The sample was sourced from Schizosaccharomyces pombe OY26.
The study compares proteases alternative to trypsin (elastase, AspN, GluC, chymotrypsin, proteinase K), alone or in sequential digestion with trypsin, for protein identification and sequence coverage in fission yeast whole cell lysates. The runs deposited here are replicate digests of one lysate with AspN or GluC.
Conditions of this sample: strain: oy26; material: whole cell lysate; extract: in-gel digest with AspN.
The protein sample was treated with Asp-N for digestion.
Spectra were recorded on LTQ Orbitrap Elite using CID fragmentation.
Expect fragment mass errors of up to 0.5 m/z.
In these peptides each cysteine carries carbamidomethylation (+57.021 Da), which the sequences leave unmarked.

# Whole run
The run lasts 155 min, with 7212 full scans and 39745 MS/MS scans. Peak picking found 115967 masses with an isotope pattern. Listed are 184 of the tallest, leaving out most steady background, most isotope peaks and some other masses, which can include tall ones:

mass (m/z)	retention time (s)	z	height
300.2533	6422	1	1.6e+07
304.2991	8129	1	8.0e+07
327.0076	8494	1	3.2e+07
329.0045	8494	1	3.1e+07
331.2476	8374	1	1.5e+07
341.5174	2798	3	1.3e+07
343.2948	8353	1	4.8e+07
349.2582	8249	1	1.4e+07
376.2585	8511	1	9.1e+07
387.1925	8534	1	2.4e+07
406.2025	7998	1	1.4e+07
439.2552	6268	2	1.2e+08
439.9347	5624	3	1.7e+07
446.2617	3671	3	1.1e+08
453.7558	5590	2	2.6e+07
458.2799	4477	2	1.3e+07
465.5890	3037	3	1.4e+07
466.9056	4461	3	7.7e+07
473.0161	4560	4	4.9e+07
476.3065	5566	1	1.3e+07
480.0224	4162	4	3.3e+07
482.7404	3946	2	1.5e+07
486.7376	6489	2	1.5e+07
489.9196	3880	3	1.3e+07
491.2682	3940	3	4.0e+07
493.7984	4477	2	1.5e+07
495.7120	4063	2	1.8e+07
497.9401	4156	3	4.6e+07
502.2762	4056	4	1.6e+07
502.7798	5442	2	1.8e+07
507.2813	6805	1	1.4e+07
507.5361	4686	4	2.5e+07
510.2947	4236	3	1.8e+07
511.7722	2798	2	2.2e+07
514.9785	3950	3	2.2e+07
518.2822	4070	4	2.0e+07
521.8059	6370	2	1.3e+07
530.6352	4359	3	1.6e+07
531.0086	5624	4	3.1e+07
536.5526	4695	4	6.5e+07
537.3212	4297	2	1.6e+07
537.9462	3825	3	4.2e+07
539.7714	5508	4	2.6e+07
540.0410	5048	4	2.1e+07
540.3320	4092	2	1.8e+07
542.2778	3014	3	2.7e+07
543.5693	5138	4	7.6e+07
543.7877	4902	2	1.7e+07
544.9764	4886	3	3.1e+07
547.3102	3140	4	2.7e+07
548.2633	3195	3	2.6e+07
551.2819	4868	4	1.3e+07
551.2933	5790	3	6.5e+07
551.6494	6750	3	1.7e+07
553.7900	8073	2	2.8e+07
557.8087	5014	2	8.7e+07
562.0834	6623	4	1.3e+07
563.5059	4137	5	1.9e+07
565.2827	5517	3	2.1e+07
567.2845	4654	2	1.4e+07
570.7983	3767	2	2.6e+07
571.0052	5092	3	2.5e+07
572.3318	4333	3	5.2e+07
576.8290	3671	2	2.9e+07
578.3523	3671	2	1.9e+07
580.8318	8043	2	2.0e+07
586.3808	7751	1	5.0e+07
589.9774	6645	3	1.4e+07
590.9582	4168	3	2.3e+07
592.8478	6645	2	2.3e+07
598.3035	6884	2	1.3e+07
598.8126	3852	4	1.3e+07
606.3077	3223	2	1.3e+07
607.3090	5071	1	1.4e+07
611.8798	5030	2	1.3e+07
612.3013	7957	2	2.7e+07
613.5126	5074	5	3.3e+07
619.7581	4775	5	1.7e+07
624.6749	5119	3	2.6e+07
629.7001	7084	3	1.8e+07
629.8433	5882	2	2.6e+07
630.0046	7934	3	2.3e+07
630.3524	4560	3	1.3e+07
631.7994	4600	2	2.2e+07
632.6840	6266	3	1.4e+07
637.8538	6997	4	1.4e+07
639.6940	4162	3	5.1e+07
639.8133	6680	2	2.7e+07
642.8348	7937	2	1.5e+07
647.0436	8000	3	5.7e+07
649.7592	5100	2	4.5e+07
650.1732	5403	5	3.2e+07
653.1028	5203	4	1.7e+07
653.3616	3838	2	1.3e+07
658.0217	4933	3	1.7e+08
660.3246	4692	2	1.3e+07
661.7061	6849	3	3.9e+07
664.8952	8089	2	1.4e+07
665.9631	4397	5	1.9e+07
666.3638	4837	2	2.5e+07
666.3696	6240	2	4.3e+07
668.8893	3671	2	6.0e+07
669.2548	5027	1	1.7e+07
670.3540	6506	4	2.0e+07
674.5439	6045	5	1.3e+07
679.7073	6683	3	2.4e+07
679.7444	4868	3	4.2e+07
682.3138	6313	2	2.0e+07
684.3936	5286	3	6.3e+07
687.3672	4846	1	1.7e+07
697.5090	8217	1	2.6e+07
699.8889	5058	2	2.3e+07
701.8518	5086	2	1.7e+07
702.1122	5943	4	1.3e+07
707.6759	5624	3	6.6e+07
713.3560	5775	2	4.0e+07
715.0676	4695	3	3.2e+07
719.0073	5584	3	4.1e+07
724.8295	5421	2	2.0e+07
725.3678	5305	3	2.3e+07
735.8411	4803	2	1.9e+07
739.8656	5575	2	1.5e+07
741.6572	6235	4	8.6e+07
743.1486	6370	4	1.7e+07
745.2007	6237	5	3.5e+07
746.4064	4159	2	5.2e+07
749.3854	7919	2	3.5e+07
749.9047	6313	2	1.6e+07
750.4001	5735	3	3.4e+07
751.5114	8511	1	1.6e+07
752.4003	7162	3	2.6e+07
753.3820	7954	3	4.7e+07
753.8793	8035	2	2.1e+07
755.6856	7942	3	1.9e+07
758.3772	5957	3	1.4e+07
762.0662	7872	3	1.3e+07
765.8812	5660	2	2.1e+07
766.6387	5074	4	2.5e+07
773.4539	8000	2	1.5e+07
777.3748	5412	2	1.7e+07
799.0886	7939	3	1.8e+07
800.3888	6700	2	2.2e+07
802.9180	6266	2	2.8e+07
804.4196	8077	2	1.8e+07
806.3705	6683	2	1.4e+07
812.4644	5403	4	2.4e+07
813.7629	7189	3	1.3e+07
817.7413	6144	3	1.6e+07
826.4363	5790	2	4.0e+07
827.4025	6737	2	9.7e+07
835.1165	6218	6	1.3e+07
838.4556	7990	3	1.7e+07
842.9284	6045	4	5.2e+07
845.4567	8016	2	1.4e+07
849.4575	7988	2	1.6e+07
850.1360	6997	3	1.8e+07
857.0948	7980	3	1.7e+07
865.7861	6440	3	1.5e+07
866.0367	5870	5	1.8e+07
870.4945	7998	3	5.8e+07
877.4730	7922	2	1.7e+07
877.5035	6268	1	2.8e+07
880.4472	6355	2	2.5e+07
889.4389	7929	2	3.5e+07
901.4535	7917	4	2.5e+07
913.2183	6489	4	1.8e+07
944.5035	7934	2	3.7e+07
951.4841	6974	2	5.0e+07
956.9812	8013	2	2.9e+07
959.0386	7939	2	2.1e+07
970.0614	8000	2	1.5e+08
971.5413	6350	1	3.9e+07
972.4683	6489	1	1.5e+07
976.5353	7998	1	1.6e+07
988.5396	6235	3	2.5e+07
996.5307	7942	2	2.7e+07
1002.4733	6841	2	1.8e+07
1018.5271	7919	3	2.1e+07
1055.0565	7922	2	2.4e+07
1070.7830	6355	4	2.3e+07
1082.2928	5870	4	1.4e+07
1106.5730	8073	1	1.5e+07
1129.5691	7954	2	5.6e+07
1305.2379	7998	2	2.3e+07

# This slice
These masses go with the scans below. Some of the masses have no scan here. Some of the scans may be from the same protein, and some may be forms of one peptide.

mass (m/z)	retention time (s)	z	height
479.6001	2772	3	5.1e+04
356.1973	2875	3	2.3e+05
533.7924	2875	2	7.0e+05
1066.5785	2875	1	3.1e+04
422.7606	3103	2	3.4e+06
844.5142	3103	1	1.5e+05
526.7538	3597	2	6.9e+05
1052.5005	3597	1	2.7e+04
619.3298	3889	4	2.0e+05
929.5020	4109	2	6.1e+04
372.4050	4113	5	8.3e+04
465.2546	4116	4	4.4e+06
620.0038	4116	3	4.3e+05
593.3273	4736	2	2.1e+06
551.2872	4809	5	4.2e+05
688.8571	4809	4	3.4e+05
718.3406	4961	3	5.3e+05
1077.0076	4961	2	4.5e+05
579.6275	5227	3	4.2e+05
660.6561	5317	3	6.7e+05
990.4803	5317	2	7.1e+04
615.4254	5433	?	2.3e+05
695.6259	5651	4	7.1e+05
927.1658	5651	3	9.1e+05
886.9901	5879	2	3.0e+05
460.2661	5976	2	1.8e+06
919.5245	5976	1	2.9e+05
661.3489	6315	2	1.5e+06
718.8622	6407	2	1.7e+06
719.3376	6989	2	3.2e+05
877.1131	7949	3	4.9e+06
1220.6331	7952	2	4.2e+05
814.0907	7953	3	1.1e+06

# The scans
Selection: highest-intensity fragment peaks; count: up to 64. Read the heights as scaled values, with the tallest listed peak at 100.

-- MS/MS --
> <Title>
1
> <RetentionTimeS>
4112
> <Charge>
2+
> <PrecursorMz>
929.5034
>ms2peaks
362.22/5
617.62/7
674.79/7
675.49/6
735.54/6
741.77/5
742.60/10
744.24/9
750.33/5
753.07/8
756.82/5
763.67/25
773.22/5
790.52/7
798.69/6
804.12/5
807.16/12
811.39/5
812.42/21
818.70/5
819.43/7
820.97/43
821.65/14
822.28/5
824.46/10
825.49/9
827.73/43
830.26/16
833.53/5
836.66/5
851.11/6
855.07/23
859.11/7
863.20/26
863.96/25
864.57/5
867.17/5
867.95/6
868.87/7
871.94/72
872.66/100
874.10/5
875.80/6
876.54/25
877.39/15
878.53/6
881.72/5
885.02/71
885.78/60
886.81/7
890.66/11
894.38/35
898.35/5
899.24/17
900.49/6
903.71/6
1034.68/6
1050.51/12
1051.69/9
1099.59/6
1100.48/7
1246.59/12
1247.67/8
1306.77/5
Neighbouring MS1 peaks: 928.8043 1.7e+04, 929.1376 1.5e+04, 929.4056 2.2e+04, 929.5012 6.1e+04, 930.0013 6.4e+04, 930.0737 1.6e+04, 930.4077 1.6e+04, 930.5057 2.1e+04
Possible sequences: {"DILNRFFKTGRYEKA": "99%"}
Fragment ions:
742.60,b6-NH3
820.97,b13++
824.46,y7
863.20,y14-H2O++
871.94,y14++
885.02,b14++
1034.68,b8
1099.59,y9
1246.59,y10
1247.67,y10 13C

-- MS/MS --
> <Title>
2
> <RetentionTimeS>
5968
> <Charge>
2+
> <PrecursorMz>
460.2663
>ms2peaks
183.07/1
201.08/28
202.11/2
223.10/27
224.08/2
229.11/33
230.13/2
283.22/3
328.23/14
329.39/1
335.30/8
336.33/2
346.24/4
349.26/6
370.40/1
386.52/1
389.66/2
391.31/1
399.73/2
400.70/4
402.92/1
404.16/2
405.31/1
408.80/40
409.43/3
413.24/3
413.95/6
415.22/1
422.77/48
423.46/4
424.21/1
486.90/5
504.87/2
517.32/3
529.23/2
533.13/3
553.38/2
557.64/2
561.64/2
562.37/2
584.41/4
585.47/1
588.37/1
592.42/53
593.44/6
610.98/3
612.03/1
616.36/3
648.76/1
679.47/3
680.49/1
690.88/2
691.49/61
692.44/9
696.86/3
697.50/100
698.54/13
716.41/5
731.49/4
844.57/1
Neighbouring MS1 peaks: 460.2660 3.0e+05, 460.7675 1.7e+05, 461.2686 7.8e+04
Possible sequences: {"DLVKQIFG": "99%"}
Fragment ions:
201.08,a2
223.10,y2
229.11,b2
328.23,b3
346.24,y6++
422.77,b7++
584.41,b5
585.47,b5 13C
592.42,y5
593.44,y5 13C
679.47,b6-H2O
691.49,y6
692.44,y6 13C
697.50,b6
698.54,b6 13C

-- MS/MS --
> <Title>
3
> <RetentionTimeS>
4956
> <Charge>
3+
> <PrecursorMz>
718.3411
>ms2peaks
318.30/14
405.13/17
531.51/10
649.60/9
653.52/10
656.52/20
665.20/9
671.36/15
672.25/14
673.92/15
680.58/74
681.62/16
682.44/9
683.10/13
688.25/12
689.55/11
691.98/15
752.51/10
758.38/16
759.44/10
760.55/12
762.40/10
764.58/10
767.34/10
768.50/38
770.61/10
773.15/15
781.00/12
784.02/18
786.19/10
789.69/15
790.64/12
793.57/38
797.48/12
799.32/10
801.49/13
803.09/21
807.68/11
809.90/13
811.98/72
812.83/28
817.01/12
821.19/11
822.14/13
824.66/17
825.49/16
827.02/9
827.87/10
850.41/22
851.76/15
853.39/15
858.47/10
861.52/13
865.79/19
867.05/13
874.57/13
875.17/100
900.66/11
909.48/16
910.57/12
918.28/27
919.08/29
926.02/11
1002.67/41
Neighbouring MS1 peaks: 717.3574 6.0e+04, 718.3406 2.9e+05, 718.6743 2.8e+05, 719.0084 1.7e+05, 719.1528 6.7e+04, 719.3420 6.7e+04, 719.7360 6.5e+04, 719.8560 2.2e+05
Possible sequences: {"DSTQVSPSGPISAKETYSPAM": "90%"}
Fragment ions:
318.30,y3
405.13,y4
768.50,y15++
793.57,b16++
811.98,y16++
861.52,y17++
875.17,b17++
1002.67,b20++

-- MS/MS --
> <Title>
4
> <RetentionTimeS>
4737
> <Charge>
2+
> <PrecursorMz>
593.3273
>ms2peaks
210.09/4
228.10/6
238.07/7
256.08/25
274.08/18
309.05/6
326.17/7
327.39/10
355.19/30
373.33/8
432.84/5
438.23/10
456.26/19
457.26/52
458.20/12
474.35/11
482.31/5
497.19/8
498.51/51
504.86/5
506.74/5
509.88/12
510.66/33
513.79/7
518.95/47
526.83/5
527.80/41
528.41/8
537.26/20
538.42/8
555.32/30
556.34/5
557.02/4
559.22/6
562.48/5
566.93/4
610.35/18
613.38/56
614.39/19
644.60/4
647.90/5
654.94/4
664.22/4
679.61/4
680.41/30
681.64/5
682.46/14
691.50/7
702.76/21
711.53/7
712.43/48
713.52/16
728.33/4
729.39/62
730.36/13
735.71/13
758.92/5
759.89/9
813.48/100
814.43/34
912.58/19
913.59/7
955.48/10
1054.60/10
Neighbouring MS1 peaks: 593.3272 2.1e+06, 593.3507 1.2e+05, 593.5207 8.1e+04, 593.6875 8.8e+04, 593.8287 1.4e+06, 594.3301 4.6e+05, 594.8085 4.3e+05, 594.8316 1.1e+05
Possible sequences: {"DGTVTVRPEVL": "99%"}
Fragment ions:
256.08,b3-H2O
274.08,b3
355.19,b4-H2O
456.26,b5-H2O
457.26,y4
458.20,y4 13C
474.35,b5
527.80,b10++
555.32,b6-H2O
556.34,b6-H2O 13C
613.38,y5
614.39,y5 13C
712.43,y6
713.52,y6 13C
729.39,b7
730.36,b7 13C
813.48,y7
814.43,y7 13C
912.58,y8
913.59,y8 13C
955.48,b9
1054.60,b10

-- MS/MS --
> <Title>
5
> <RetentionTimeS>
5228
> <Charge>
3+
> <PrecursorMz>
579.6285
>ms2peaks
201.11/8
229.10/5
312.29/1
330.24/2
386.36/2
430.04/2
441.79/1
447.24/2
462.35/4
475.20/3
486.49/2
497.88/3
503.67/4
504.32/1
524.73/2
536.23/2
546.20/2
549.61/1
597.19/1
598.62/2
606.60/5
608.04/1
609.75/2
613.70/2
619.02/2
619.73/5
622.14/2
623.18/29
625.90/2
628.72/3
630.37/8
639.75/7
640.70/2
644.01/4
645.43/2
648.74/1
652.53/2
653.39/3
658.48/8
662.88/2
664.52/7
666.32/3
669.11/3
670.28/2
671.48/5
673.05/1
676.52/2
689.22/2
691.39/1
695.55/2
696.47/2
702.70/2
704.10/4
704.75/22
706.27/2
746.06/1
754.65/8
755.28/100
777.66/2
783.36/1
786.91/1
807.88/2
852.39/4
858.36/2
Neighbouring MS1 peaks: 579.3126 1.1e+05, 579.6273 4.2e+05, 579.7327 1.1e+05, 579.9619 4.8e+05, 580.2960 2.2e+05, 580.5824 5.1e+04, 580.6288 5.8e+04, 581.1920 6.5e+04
Possible sequences: {"DITYICLSTAHPAKF": "99%"}
Fragment ions:
201.11,a2
229.10,b2
330.24,b3
386.36,y7++
430.04,y8++
462.35,y4
623.18,y11++
653.39,y6-NH3
704.75,y12++
755.28,y13++

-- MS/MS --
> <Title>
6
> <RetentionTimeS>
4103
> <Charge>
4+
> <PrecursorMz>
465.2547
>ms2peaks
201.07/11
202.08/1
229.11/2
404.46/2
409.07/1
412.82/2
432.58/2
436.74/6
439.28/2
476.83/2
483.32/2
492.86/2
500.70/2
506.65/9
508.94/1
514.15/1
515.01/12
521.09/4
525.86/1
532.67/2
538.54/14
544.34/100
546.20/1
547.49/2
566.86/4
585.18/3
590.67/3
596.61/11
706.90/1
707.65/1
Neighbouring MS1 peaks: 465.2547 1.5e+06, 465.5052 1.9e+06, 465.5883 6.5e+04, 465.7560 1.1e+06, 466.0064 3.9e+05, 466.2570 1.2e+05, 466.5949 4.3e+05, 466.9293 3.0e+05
Possible sequences: {"DILNRFFKTGRYEKA": "99%"}
Fragment ions:
201.07,a2 or y2-NH3
506.65,y12+++
544.34,y13+++
596.61,b10++

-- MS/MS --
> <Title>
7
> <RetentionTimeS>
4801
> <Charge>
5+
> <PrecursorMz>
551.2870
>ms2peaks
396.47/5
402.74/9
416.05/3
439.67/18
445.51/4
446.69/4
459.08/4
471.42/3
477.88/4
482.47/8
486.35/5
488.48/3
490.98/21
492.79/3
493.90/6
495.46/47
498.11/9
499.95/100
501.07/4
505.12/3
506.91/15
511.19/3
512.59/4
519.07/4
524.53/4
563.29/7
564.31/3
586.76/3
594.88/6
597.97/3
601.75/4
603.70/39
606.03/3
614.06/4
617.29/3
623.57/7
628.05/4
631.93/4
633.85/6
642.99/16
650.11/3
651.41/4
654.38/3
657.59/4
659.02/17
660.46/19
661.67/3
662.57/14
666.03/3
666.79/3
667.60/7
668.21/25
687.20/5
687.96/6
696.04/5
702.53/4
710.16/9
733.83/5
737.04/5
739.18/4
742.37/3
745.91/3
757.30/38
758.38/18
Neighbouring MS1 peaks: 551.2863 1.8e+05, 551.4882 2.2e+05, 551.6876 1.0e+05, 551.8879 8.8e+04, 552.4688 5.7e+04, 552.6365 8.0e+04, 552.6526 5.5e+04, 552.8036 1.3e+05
Possible sequences: {"DHYIIDPHTAVGVETGLRCLEKTK": "90%"}
Fragment ions:
603.70,y10++
660.46,b12++
668.21,y11++
710.16,b13++
757.30,b6
758.38,b6 13C

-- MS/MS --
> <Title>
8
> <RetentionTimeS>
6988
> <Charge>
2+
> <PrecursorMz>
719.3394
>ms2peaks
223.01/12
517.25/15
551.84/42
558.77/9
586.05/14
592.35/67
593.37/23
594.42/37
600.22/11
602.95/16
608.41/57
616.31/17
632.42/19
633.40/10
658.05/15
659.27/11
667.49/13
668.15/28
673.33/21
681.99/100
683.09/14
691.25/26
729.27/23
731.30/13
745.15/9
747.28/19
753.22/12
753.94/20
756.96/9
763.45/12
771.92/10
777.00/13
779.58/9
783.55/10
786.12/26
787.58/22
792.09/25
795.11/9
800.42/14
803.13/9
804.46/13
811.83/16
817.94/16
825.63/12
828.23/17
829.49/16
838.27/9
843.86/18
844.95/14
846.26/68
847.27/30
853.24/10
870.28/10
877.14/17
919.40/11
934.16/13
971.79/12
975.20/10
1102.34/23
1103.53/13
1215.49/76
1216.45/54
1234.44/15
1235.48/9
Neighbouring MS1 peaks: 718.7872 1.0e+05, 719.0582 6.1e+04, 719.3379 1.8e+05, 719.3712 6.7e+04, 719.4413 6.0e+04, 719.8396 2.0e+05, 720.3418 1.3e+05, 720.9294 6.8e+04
Against scan 2, this peptide measures about 518.15 Da heavier. Recurring here: that scan's y2, y5 and y6. Shifted by that mass, divided by the ion's charge: that scan's b2 to 747.28 (b6 here), b3 to 846.26 (b7 here), b5 to 1102.34 (b9 here), b6 to 1215.49 (b10 here), b7++ to 681.99 (b11++ here).
Possible sequences: {"DDCQDLVKQIFG": "99%"}
Fragment ions:
223.01,y2
551.84,b9++
592.35,y5
593.37,y5 13C
608.41,b10++
681.99,b11++
691.25,y6
729.27,b6-H2O
747.28,b6
804.46,y7
828.23,b7-H2O
846.26,b7
847.27,b7 13C
919.40,y8
1102.34,b9
1103.53,b9 13C
1215.49,b10
1216.45,b10 13C

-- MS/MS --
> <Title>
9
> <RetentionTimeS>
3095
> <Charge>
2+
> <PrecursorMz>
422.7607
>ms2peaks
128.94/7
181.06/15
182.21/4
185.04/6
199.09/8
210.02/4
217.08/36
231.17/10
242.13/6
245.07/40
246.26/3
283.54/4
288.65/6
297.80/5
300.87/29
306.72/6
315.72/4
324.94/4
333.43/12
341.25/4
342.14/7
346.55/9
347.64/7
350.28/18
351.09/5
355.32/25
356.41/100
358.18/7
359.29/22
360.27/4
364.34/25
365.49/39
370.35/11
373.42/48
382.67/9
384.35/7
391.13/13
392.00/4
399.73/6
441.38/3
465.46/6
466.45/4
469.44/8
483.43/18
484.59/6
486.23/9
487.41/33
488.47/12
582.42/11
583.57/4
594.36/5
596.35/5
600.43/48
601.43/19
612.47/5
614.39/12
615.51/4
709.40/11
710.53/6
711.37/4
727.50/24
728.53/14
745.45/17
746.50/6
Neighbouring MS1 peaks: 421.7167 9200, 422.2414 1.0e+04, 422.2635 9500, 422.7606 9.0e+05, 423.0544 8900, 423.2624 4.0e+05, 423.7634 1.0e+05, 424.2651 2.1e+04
Possible sequences: {"DELKKLV": "99%"}
Fragment ions:
217.08,a2
231.17,y2
245.07,b2
300.87,y5++
356.41,y6-H2O++
358.18,b3
359.29,y3
360.27,y3 13C
364.34,b6++
365.49,y6++
486.23,b4
487.41,y4
488.47,y4 13C
582.42,y5-H2O
583.57,y5-H2O 13C
596.35,b5-H2O
600.43,y5
601.43,y5 13C
614.39,b5
615.51,b5 13C
709.40,b6-H2O
727.50,b6
728.53,b6 13C

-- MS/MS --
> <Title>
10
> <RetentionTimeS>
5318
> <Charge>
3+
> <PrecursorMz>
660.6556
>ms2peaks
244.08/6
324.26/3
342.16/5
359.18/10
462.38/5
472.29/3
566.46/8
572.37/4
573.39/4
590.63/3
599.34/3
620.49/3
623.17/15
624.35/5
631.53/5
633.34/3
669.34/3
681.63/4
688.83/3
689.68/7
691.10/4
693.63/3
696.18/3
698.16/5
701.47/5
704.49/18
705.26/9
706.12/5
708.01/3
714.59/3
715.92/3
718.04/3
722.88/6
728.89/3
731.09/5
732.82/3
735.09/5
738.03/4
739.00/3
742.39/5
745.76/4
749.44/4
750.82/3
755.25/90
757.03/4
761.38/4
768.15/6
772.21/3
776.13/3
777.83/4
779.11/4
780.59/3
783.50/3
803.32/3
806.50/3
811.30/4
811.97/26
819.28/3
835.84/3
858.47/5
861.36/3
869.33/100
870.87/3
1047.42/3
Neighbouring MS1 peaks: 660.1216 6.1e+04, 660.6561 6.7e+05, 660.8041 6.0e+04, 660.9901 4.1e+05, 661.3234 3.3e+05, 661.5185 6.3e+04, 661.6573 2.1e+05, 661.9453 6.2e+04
Relative to scan 5, this peptide measures about 243.08 Da heavier. The peaks in common include that scan's y4, y11++, y12++ and y13++. Shifted by that mass: scan 5's b2 to 472.29 (b4 here).
Possible sequences: {"DQDITYICLSTAHPAKF": "99%"}
Fragment ions:
244.08,b2
359.18,b3
462.38,y4
472.29,b4
566.46,y10++
599.34,y5
623.17,y11++
704.49,y12++
755.25,y13++
858.47,y8
869.33,y15++

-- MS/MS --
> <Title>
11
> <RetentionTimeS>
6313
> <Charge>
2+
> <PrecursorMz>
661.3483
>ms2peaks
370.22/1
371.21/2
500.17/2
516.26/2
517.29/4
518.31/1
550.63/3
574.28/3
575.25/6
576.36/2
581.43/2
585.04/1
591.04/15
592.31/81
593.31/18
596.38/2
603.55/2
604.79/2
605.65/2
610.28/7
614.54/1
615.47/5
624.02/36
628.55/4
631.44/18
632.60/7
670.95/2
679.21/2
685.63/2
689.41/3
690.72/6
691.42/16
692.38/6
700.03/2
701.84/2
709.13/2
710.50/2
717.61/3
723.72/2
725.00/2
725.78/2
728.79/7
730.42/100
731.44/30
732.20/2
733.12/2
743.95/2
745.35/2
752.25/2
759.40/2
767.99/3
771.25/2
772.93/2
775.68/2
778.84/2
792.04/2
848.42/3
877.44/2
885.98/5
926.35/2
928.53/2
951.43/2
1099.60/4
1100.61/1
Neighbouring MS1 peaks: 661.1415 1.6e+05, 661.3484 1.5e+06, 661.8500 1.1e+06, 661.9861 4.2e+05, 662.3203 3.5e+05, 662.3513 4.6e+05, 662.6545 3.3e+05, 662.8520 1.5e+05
Possible sequences: {"DVRFIVPTGNFG": "99%"}
Fragment ions:
574.28,y6-H2O
575.25,y6-NH3
576.36,y6-NH3 13C
592.31,y6
593.31,y6 13C
624.02,b11++
631.44,b5
632.60,b5 13C
691.42,y7
692.38,y7 13C
730.42,b6
731.44,b6 13C
928.53,b8
1099.60,b10
1100.61,b10 13C

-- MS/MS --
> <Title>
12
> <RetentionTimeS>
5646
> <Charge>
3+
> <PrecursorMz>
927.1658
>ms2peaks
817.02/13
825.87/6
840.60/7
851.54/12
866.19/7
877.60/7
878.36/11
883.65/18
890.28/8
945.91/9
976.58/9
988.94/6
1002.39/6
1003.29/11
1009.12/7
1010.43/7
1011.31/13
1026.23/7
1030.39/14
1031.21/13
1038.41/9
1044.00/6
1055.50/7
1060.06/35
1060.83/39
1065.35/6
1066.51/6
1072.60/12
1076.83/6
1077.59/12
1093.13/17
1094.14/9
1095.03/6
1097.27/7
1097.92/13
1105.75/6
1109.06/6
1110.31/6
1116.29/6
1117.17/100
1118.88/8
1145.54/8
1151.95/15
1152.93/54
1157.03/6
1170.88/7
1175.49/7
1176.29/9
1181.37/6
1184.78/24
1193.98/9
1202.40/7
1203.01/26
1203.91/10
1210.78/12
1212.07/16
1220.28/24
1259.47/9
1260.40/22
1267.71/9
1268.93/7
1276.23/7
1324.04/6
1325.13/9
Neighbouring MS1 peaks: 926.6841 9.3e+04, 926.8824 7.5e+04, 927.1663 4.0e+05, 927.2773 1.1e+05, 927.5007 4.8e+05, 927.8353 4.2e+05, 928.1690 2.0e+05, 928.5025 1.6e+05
Possible sequences: {"DILAGYYAKRMGLPTKQLVIATNEN": "90%"}
Fragment ions:
890.28,b16++
1060.06,b19++
1203.01,b22++
1276.23,y23++

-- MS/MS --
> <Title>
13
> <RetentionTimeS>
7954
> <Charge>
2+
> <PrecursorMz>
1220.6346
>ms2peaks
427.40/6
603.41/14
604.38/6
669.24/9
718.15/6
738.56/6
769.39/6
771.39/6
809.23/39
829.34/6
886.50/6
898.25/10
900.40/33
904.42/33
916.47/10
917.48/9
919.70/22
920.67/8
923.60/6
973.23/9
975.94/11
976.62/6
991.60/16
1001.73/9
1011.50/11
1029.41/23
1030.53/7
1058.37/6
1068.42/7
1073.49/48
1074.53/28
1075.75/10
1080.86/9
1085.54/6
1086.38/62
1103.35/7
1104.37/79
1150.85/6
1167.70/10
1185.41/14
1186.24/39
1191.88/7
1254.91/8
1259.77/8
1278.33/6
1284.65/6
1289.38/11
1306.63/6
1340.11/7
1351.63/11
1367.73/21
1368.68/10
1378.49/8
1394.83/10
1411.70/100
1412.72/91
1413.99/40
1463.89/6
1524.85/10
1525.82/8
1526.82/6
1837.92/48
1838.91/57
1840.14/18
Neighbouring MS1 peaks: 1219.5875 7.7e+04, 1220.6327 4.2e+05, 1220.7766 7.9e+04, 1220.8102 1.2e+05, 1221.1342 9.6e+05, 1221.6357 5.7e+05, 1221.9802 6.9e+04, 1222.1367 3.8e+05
Possible sequences: {"DGGLFIPSEIPQLPSGWIEAWK": "90%"}
Fragment ions:
603.41,b6
604.38,b6 13C
769.39,b8-H2O
898.25,b9-H2O
916.47,b9
919.70,y16++
975.94,y17++
1011.50,b10-H2O
1029.41,b10
1030.53,b10 13C
1073.49,y9
1074.53,y9 13C
1367.73,b13
1368.68,b13 13C
1411.70,y12
1412.72,y12 13C
1524.85,y13
1525.82,y13 13C
1837.92,y16
1838.91,y16 13C

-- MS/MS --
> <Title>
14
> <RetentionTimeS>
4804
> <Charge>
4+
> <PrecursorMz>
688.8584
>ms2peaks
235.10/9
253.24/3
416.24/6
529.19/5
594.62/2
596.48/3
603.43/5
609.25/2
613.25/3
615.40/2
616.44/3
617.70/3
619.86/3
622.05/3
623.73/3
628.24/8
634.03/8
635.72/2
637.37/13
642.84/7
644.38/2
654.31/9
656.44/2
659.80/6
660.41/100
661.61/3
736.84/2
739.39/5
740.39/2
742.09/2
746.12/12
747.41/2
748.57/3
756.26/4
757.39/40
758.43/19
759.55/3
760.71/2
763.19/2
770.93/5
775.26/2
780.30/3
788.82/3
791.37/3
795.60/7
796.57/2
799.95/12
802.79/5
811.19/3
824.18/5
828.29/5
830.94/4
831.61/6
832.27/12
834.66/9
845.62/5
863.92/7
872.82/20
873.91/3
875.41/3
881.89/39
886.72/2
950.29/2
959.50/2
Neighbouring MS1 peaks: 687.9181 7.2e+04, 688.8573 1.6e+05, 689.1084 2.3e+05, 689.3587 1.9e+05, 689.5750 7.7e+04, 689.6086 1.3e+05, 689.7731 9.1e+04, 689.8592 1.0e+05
Possible sequences: {"DHYIIDPHTAVGVETGLRCLEKTK": "90%"}
Fragment ions:
235.10,b2-H2O
416.24,b3
529.19,b4
634.03,y17+++
660.41,b12++
739.39,b6-H2O
740.39,b6-H2O 13C
746.12,y13++
757.39,b6
758.43,b6 13C
795.60,y14++
830.94,y15++
872.82,y16-H2O++ or y16-NH3++
881.89,y16++

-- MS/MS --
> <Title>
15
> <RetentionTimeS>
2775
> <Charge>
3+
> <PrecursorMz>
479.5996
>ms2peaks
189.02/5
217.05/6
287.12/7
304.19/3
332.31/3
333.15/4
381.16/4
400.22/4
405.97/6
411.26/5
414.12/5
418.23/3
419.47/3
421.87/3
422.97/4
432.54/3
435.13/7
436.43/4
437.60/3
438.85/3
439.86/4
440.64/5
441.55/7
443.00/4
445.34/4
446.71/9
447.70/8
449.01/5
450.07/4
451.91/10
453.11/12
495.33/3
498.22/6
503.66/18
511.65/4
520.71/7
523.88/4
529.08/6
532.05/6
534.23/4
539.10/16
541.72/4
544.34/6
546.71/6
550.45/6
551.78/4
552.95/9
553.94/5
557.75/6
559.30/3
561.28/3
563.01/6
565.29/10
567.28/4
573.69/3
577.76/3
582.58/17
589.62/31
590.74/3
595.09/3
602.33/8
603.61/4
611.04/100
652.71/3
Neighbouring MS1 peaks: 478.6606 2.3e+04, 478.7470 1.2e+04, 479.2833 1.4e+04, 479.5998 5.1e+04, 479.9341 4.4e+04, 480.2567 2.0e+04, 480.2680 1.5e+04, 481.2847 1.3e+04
Possible sequences: {"DTGSAAIYGLRGKK": "90%"}
Fragment ions:
217.05,b2
332.31,y3
503.66,y9++
539.10,y10++
582.58,y11++
602.33,y12-NH3++ or y12-H2O++
611.04,y12++

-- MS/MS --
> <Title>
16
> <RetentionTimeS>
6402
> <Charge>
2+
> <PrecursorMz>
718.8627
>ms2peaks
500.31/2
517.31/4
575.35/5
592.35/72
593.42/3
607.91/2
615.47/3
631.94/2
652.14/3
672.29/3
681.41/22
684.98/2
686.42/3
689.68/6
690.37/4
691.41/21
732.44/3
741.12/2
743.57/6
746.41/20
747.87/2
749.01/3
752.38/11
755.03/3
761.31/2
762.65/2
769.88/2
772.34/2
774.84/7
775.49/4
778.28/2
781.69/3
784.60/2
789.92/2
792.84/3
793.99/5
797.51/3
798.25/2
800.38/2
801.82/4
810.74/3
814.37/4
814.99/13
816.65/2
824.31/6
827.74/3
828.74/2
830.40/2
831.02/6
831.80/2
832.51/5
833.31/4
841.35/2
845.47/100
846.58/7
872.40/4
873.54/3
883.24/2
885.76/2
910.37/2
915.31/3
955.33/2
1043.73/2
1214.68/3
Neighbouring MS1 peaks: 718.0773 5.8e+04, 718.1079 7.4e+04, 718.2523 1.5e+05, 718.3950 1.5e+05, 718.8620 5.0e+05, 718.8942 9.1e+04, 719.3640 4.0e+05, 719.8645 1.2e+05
Compared with scan 11, this peptide measures about 115.03 Da heavier. Recurring here: scan 11's y6 and y7. Shifted by that mass, divided by the ion's charge: scan 11's b5 to 746.41 (b6 here), b6 to 845.47 (b7 here), b10 to 1214.68 (b11 here), b11++ to 681.41 (b12++ here).
Possible sequences: {"DDVRFIVPTGNFG": "90%"}
Fragment ions:
575.35,y6-NH3
592.35,y6
593.42,y6 13C
615.47,b5-H2O
681.41,b12++
691.41,y7
746.41,b6
845.47,b7
846.58,b7 13C
1214.68,b11

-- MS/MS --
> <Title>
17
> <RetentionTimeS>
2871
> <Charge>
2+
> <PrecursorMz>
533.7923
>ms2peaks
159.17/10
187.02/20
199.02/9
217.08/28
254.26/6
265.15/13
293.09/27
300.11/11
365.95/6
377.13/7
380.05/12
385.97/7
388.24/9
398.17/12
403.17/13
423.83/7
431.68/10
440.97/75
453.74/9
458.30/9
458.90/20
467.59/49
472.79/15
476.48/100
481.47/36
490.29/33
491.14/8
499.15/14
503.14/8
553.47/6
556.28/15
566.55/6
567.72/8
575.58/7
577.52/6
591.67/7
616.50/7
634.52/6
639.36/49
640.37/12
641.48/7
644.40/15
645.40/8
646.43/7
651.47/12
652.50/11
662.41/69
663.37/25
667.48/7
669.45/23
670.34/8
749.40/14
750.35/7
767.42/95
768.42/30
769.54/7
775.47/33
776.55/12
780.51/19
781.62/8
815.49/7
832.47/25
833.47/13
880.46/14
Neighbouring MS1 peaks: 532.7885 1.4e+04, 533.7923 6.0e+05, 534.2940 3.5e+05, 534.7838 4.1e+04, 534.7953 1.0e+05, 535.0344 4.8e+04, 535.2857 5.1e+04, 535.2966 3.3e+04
Possible sequences: {"DAIKKIYES": "99%"}
Fragment ions:
159.17,a2
187.02,b2
217.08,y2-H2O
300.11,b3
398.17,y3
440.97,y7++
476.48,y8++
481.47,b8++
556.28,b5
639.36,y5
640.37,y5 13C
651.47,b6-H2O
669.45,b6
670.34,b6 13C
749.40,y6-H2O
767.42,y6
768.42,y6 13C
815.49,b7-NH3
832.47,b7
833.47,b7 13C
880.46,y7

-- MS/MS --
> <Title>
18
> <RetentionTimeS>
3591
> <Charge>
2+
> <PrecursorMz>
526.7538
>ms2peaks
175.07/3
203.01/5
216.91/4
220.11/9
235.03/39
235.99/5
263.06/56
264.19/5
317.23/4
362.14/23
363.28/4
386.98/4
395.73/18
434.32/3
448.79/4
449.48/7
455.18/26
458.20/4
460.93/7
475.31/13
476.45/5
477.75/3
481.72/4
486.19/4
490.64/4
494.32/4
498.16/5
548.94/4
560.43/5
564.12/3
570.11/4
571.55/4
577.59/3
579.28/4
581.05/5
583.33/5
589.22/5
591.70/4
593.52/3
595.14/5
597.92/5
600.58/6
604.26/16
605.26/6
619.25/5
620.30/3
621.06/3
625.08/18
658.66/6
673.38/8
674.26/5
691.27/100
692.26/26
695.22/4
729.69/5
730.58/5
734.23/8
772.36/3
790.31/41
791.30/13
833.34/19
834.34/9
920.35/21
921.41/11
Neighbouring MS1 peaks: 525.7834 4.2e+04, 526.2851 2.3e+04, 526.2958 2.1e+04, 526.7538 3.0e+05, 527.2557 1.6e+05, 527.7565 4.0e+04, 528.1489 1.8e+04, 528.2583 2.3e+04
Possible sequences: {"DFVSERVSN": "99%"}
Fragment ions:
203.01,y2-NH3
220.11,y2
235.03,a2
263.06,b2
362.14,b3
363.28,b3 13C
395.73,y7++
458.20,y4-NH3
475.31,y4
476.45,y4 13C
604.26,y5
605.26,y5 13C
673.38,y6-H2O
691.27,y6
692.26,y6 13C
734.23,b6
772.36,y7-H2O
790.31,y7
791.30,y7 13C
833.34,b7
834.34,b7 13C
920.35,b8
921.41,b8 13C

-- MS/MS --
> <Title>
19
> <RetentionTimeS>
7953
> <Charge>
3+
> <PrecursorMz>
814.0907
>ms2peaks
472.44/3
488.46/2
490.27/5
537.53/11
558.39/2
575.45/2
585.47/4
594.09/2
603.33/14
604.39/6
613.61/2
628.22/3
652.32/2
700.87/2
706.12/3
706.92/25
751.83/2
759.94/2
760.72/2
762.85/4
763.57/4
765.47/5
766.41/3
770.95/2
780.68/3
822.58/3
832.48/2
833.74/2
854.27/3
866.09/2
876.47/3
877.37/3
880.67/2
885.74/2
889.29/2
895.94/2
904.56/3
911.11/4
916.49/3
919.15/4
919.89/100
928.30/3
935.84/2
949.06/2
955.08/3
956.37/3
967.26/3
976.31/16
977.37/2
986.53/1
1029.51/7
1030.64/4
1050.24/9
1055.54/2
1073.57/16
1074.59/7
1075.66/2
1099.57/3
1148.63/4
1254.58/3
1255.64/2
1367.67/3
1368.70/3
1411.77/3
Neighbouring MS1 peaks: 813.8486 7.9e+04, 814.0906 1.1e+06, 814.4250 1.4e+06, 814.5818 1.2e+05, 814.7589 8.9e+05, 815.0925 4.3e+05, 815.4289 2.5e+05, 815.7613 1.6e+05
Same neutral mass as scan 13, in a different charge state and at about the same time. The peaks in common include scan 13's b6, b9, b10, b13, y9, y12 and y16++.
Possible sequences: {"DGGLFIPSEIPQLPSGWIEAWK": "90%"}
Fragment ions:
490.27,b5
537.53,y9++
603.33,b6
604.39,b6 13C
762.85,y13++
916.49,b9
919.89,y16++
976.31,y17++ or y8
1029.51,b10
1030.64,b10 13C
1073.57,y9
1074.59,y9 13C
1254.58,b12
1255.64,b12 13C
1367.67,b13
1368.70,b13 13C
1411.77,y12

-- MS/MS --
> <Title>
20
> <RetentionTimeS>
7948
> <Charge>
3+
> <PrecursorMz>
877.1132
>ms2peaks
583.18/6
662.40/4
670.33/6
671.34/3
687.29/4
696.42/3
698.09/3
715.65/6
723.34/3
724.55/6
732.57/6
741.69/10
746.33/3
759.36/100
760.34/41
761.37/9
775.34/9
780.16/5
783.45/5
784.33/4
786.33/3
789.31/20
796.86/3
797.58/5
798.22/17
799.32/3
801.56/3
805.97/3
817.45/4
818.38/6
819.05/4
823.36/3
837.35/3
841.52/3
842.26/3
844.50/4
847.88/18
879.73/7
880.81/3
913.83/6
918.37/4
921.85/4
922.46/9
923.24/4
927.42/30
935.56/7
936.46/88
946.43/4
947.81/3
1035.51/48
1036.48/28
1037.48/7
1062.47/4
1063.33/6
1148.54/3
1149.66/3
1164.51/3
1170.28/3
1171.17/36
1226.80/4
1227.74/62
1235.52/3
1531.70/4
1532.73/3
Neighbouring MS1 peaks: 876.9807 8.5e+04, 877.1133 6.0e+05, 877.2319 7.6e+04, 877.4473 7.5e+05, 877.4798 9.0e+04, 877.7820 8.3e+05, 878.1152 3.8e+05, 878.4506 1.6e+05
Possible sequences: {"DKSFPEIAFEVMSLYIPRSEISA": "99%"}
Fragment ions:
662.40,y6
687.29,b6-NH3
741.69,b13++
759.36,y7
760.34,y7 13C
798.22,y14++ or b14++
817.45,b7
847.88,b22+++
927.42,b16-H2O++ or b16-NH3++
936.46,b16++
1035.51,y9 or b9
1062.47,b18++
1148.54,y10
1149.66,y10 13C
1164.51,b10

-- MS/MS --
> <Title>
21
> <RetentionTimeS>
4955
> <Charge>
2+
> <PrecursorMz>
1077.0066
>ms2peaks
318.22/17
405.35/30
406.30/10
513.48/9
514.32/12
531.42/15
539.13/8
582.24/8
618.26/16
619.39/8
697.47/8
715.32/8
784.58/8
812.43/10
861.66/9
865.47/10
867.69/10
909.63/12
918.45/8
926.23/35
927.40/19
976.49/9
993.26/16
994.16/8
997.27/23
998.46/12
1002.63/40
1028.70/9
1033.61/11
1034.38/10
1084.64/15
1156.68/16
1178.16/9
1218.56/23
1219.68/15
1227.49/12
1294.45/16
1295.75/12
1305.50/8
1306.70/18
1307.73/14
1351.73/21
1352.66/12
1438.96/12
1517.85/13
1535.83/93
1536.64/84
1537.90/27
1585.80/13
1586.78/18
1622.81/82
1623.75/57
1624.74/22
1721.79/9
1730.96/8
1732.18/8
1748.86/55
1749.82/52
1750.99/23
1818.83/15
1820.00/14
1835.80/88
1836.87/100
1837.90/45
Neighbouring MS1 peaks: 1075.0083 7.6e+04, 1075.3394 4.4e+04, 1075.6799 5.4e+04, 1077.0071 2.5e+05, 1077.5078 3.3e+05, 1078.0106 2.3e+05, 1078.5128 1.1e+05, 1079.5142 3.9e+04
The same neutral mass as scan 3, in a different charge state and at about the same time. Recurring here: scan 3's b20++, y3, y4 and y17++.
Possible sequences: {"DSTQVSPSGPISAKETYSPAM": "99%"}
Fragment ions:
318.22,y3
405.35,y4
406.30,y4 13C
514.32,b5-NH3
531.42,b5
618.26,b6
619.39,b6 13C
697.47,b7-H2O
715.32,b7
861.66,y17++
918.45,b18++
926.23,y8
927.40,y8 13C
997.27,y9
998.46,y9 13C
1002.63,b20++
1084.64,y10
1156.68,b12
1227.49,b13
1294.45,y12
1351.73,y13
1352.66,y13 13C
1438.96,y14
1517.85,y15-H2O
1535.83,y15
1536.64,y15 13C
1585.80,b16
1622.81,y16
1623.75,y16 13C
1721.79,y17
1730.96,b17-H2O
1748.86,b17
1749.82,b17 13C
1818.83,b18-NH3
1820.00,b18-NH3 13C
1835.80,b18
1836.87,b18 13C

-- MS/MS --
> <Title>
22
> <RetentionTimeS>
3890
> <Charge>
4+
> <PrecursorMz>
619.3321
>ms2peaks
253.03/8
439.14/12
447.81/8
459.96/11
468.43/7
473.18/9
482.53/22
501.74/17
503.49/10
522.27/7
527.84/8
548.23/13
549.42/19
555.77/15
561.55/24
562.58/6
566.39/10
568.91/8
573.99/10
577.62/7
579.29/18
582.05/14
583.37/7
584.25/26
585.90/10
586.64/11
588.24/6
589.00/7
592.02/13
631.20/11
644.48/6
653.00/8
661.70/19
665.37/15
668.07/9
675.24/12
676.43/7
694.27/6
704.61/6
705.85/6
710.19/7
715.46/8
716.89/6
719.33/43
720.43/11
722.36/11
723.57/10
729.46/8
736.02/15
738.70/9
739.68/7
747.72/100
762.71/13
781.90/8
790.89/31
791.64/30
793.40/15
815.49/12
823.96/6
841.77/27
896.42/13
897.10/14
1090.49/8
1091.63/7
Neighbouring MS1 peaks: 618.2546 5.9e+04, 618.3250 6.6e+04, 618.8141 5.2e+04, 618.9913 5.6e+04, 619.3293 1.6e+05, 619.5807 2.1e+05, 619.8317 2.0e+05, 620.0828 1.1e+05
Possible sequences: {"DHLTVVGATSGDTGSAAIYGLRGKK": "99%"}
Fragment ions:
253.03,b2
447.81,b9++
503.49,y9++
527.84,y16+++
548.23,b5-H2O
561.55,y17+++
566.39,b5
577.62,b12++
583.37,y5-H2O
661.70,y13++
665.37,b6
719.33,y14++
722.36,b7
747.72,y15++
790.89,y16++
793.40,b8
841.77,y17++

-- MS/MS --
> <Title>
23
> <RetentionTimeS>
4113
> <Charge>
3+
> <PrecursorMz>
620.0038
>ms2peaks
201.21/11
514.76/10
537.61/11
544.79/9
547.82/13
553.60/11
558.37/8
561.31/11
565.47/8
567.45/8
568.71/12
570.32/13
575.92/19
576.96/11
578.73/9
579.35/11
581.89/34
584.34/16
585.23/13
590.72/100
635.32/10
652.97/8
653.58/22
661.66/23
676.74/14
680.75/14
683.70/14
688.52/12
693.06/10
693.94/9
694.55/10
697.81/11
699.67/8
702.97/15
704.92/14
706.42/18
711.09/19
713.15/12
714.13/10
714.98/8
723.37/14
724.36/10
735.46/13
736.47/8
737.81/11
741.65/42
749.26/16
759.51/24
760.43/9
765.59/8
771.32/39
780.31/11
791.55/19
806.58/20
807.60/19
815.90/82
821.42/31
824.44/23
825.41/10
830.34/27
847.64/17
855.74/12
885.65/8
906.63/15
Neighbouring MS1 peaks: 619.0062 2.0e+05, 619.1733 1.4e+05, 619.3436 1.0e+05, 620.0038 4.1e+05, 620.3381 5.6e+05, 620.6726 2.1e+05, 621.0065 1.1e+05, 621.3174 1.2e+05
Possible sequences: {"DILNRFFKTGRYEKA": "90%"}
Fragment ions:
201.21,a2 or y2-NH3
568.71,b9++
581.89,y14+++
590.72,b14+++
706.42,y6-NH3
723.37,y6
759.51,b6
760.43,b6 13C
815.90,y13++
821.42,b13++
824.44,y7
825.41,y7 13C
906.63,b7

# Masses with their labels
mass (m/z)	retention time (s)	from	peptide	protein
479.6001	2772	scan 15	DTGSAAIYGLRGKK	thrc
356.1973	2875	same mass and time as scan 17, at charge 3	DAIKKIYES	thrc
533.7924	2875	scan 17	DAIKKIYES	thrc
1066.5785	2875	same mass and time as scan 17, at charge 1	DAIKKIYES	thrc
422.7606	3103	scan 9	DELKKLV	thrc
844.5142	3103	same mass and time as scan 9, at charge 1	DELKKLV	thrc
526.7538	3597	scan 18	DFVSERVSN	thrc
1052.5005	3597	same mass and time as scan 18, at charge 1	DFVSERVSN	thrc
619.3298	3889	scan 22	DHLTVVGATSGDTGSAAIYGLRGKK	thrc
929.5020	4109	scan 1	DILNRFFKTGRYEKA	thrc
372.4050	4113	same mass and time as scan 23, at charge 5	DILNRFFKTGRYEKA	thrc
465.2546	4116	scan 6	DILNRFFKTGRYEKA	thrc
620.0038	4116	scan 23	DILNRFFKTGRYEKA	thrc
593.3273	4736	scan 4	DGTVTVRPEVL	thrc
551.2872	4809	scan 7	DHYIIDPHTAVGVETGLRCLEKTK	thrc
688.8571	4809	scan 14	DHYIIDPHTAVGVETGLRCLEKTK	thrc
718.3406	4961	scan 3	DSTQVSPSGPISAKETYSPAM	thrc
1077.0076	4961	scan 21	DSTQVSPSGPISAKETYSPAM	thrc
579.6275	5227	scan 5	DITYICLSTAHPAKF	thrc
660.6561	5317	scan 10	DQDITYICLSTAHPAKF	thrc
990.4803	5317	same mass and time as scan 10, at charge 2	DQDITYICLSTAHPAKF	thrc
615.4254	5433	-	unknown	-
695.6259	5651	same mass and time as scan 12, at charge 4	DILAGYYAKRMGLPTKQLVIATNEN	thrc
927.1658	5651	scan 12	DILAGYYAKRMGLPTKQLVIATNEN	thrc
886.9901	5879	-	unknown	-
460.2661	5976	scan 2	DLVKQIFG	thrc
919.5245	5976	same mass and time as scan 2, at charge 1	DLVKQIFG	thrc
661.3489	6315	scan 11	DVRFIVPTGNFG	thrc
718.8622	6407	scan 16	DDVRFIVPTGNFG	thrc
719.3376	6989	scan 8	DDCQDLVKQIFG	thrc
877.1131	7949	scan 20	DKSFPEIAFEVMSLYIPRSEISA	thrc
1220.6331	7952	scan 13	DGGLFIPSEIPQLPSGWIEAWK	thrc
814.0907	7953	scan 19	DGGLFIPSEIPQLPSGWIEAWK	thrc

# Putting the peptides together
- Scans 1, 2, 3, 4, 5, 6, 7, 8, 9, 10, 11, 12, 13, 14, 15, 16, 17, 18, 19, 20, 21, 22 and 23: 18 peptides of Threonine synthase (thrc, Q42598). These scans cover residues 30-81, 145-169, 208-219, 261-334, 377-387, 393-401 and 406-455 of its 514 residues.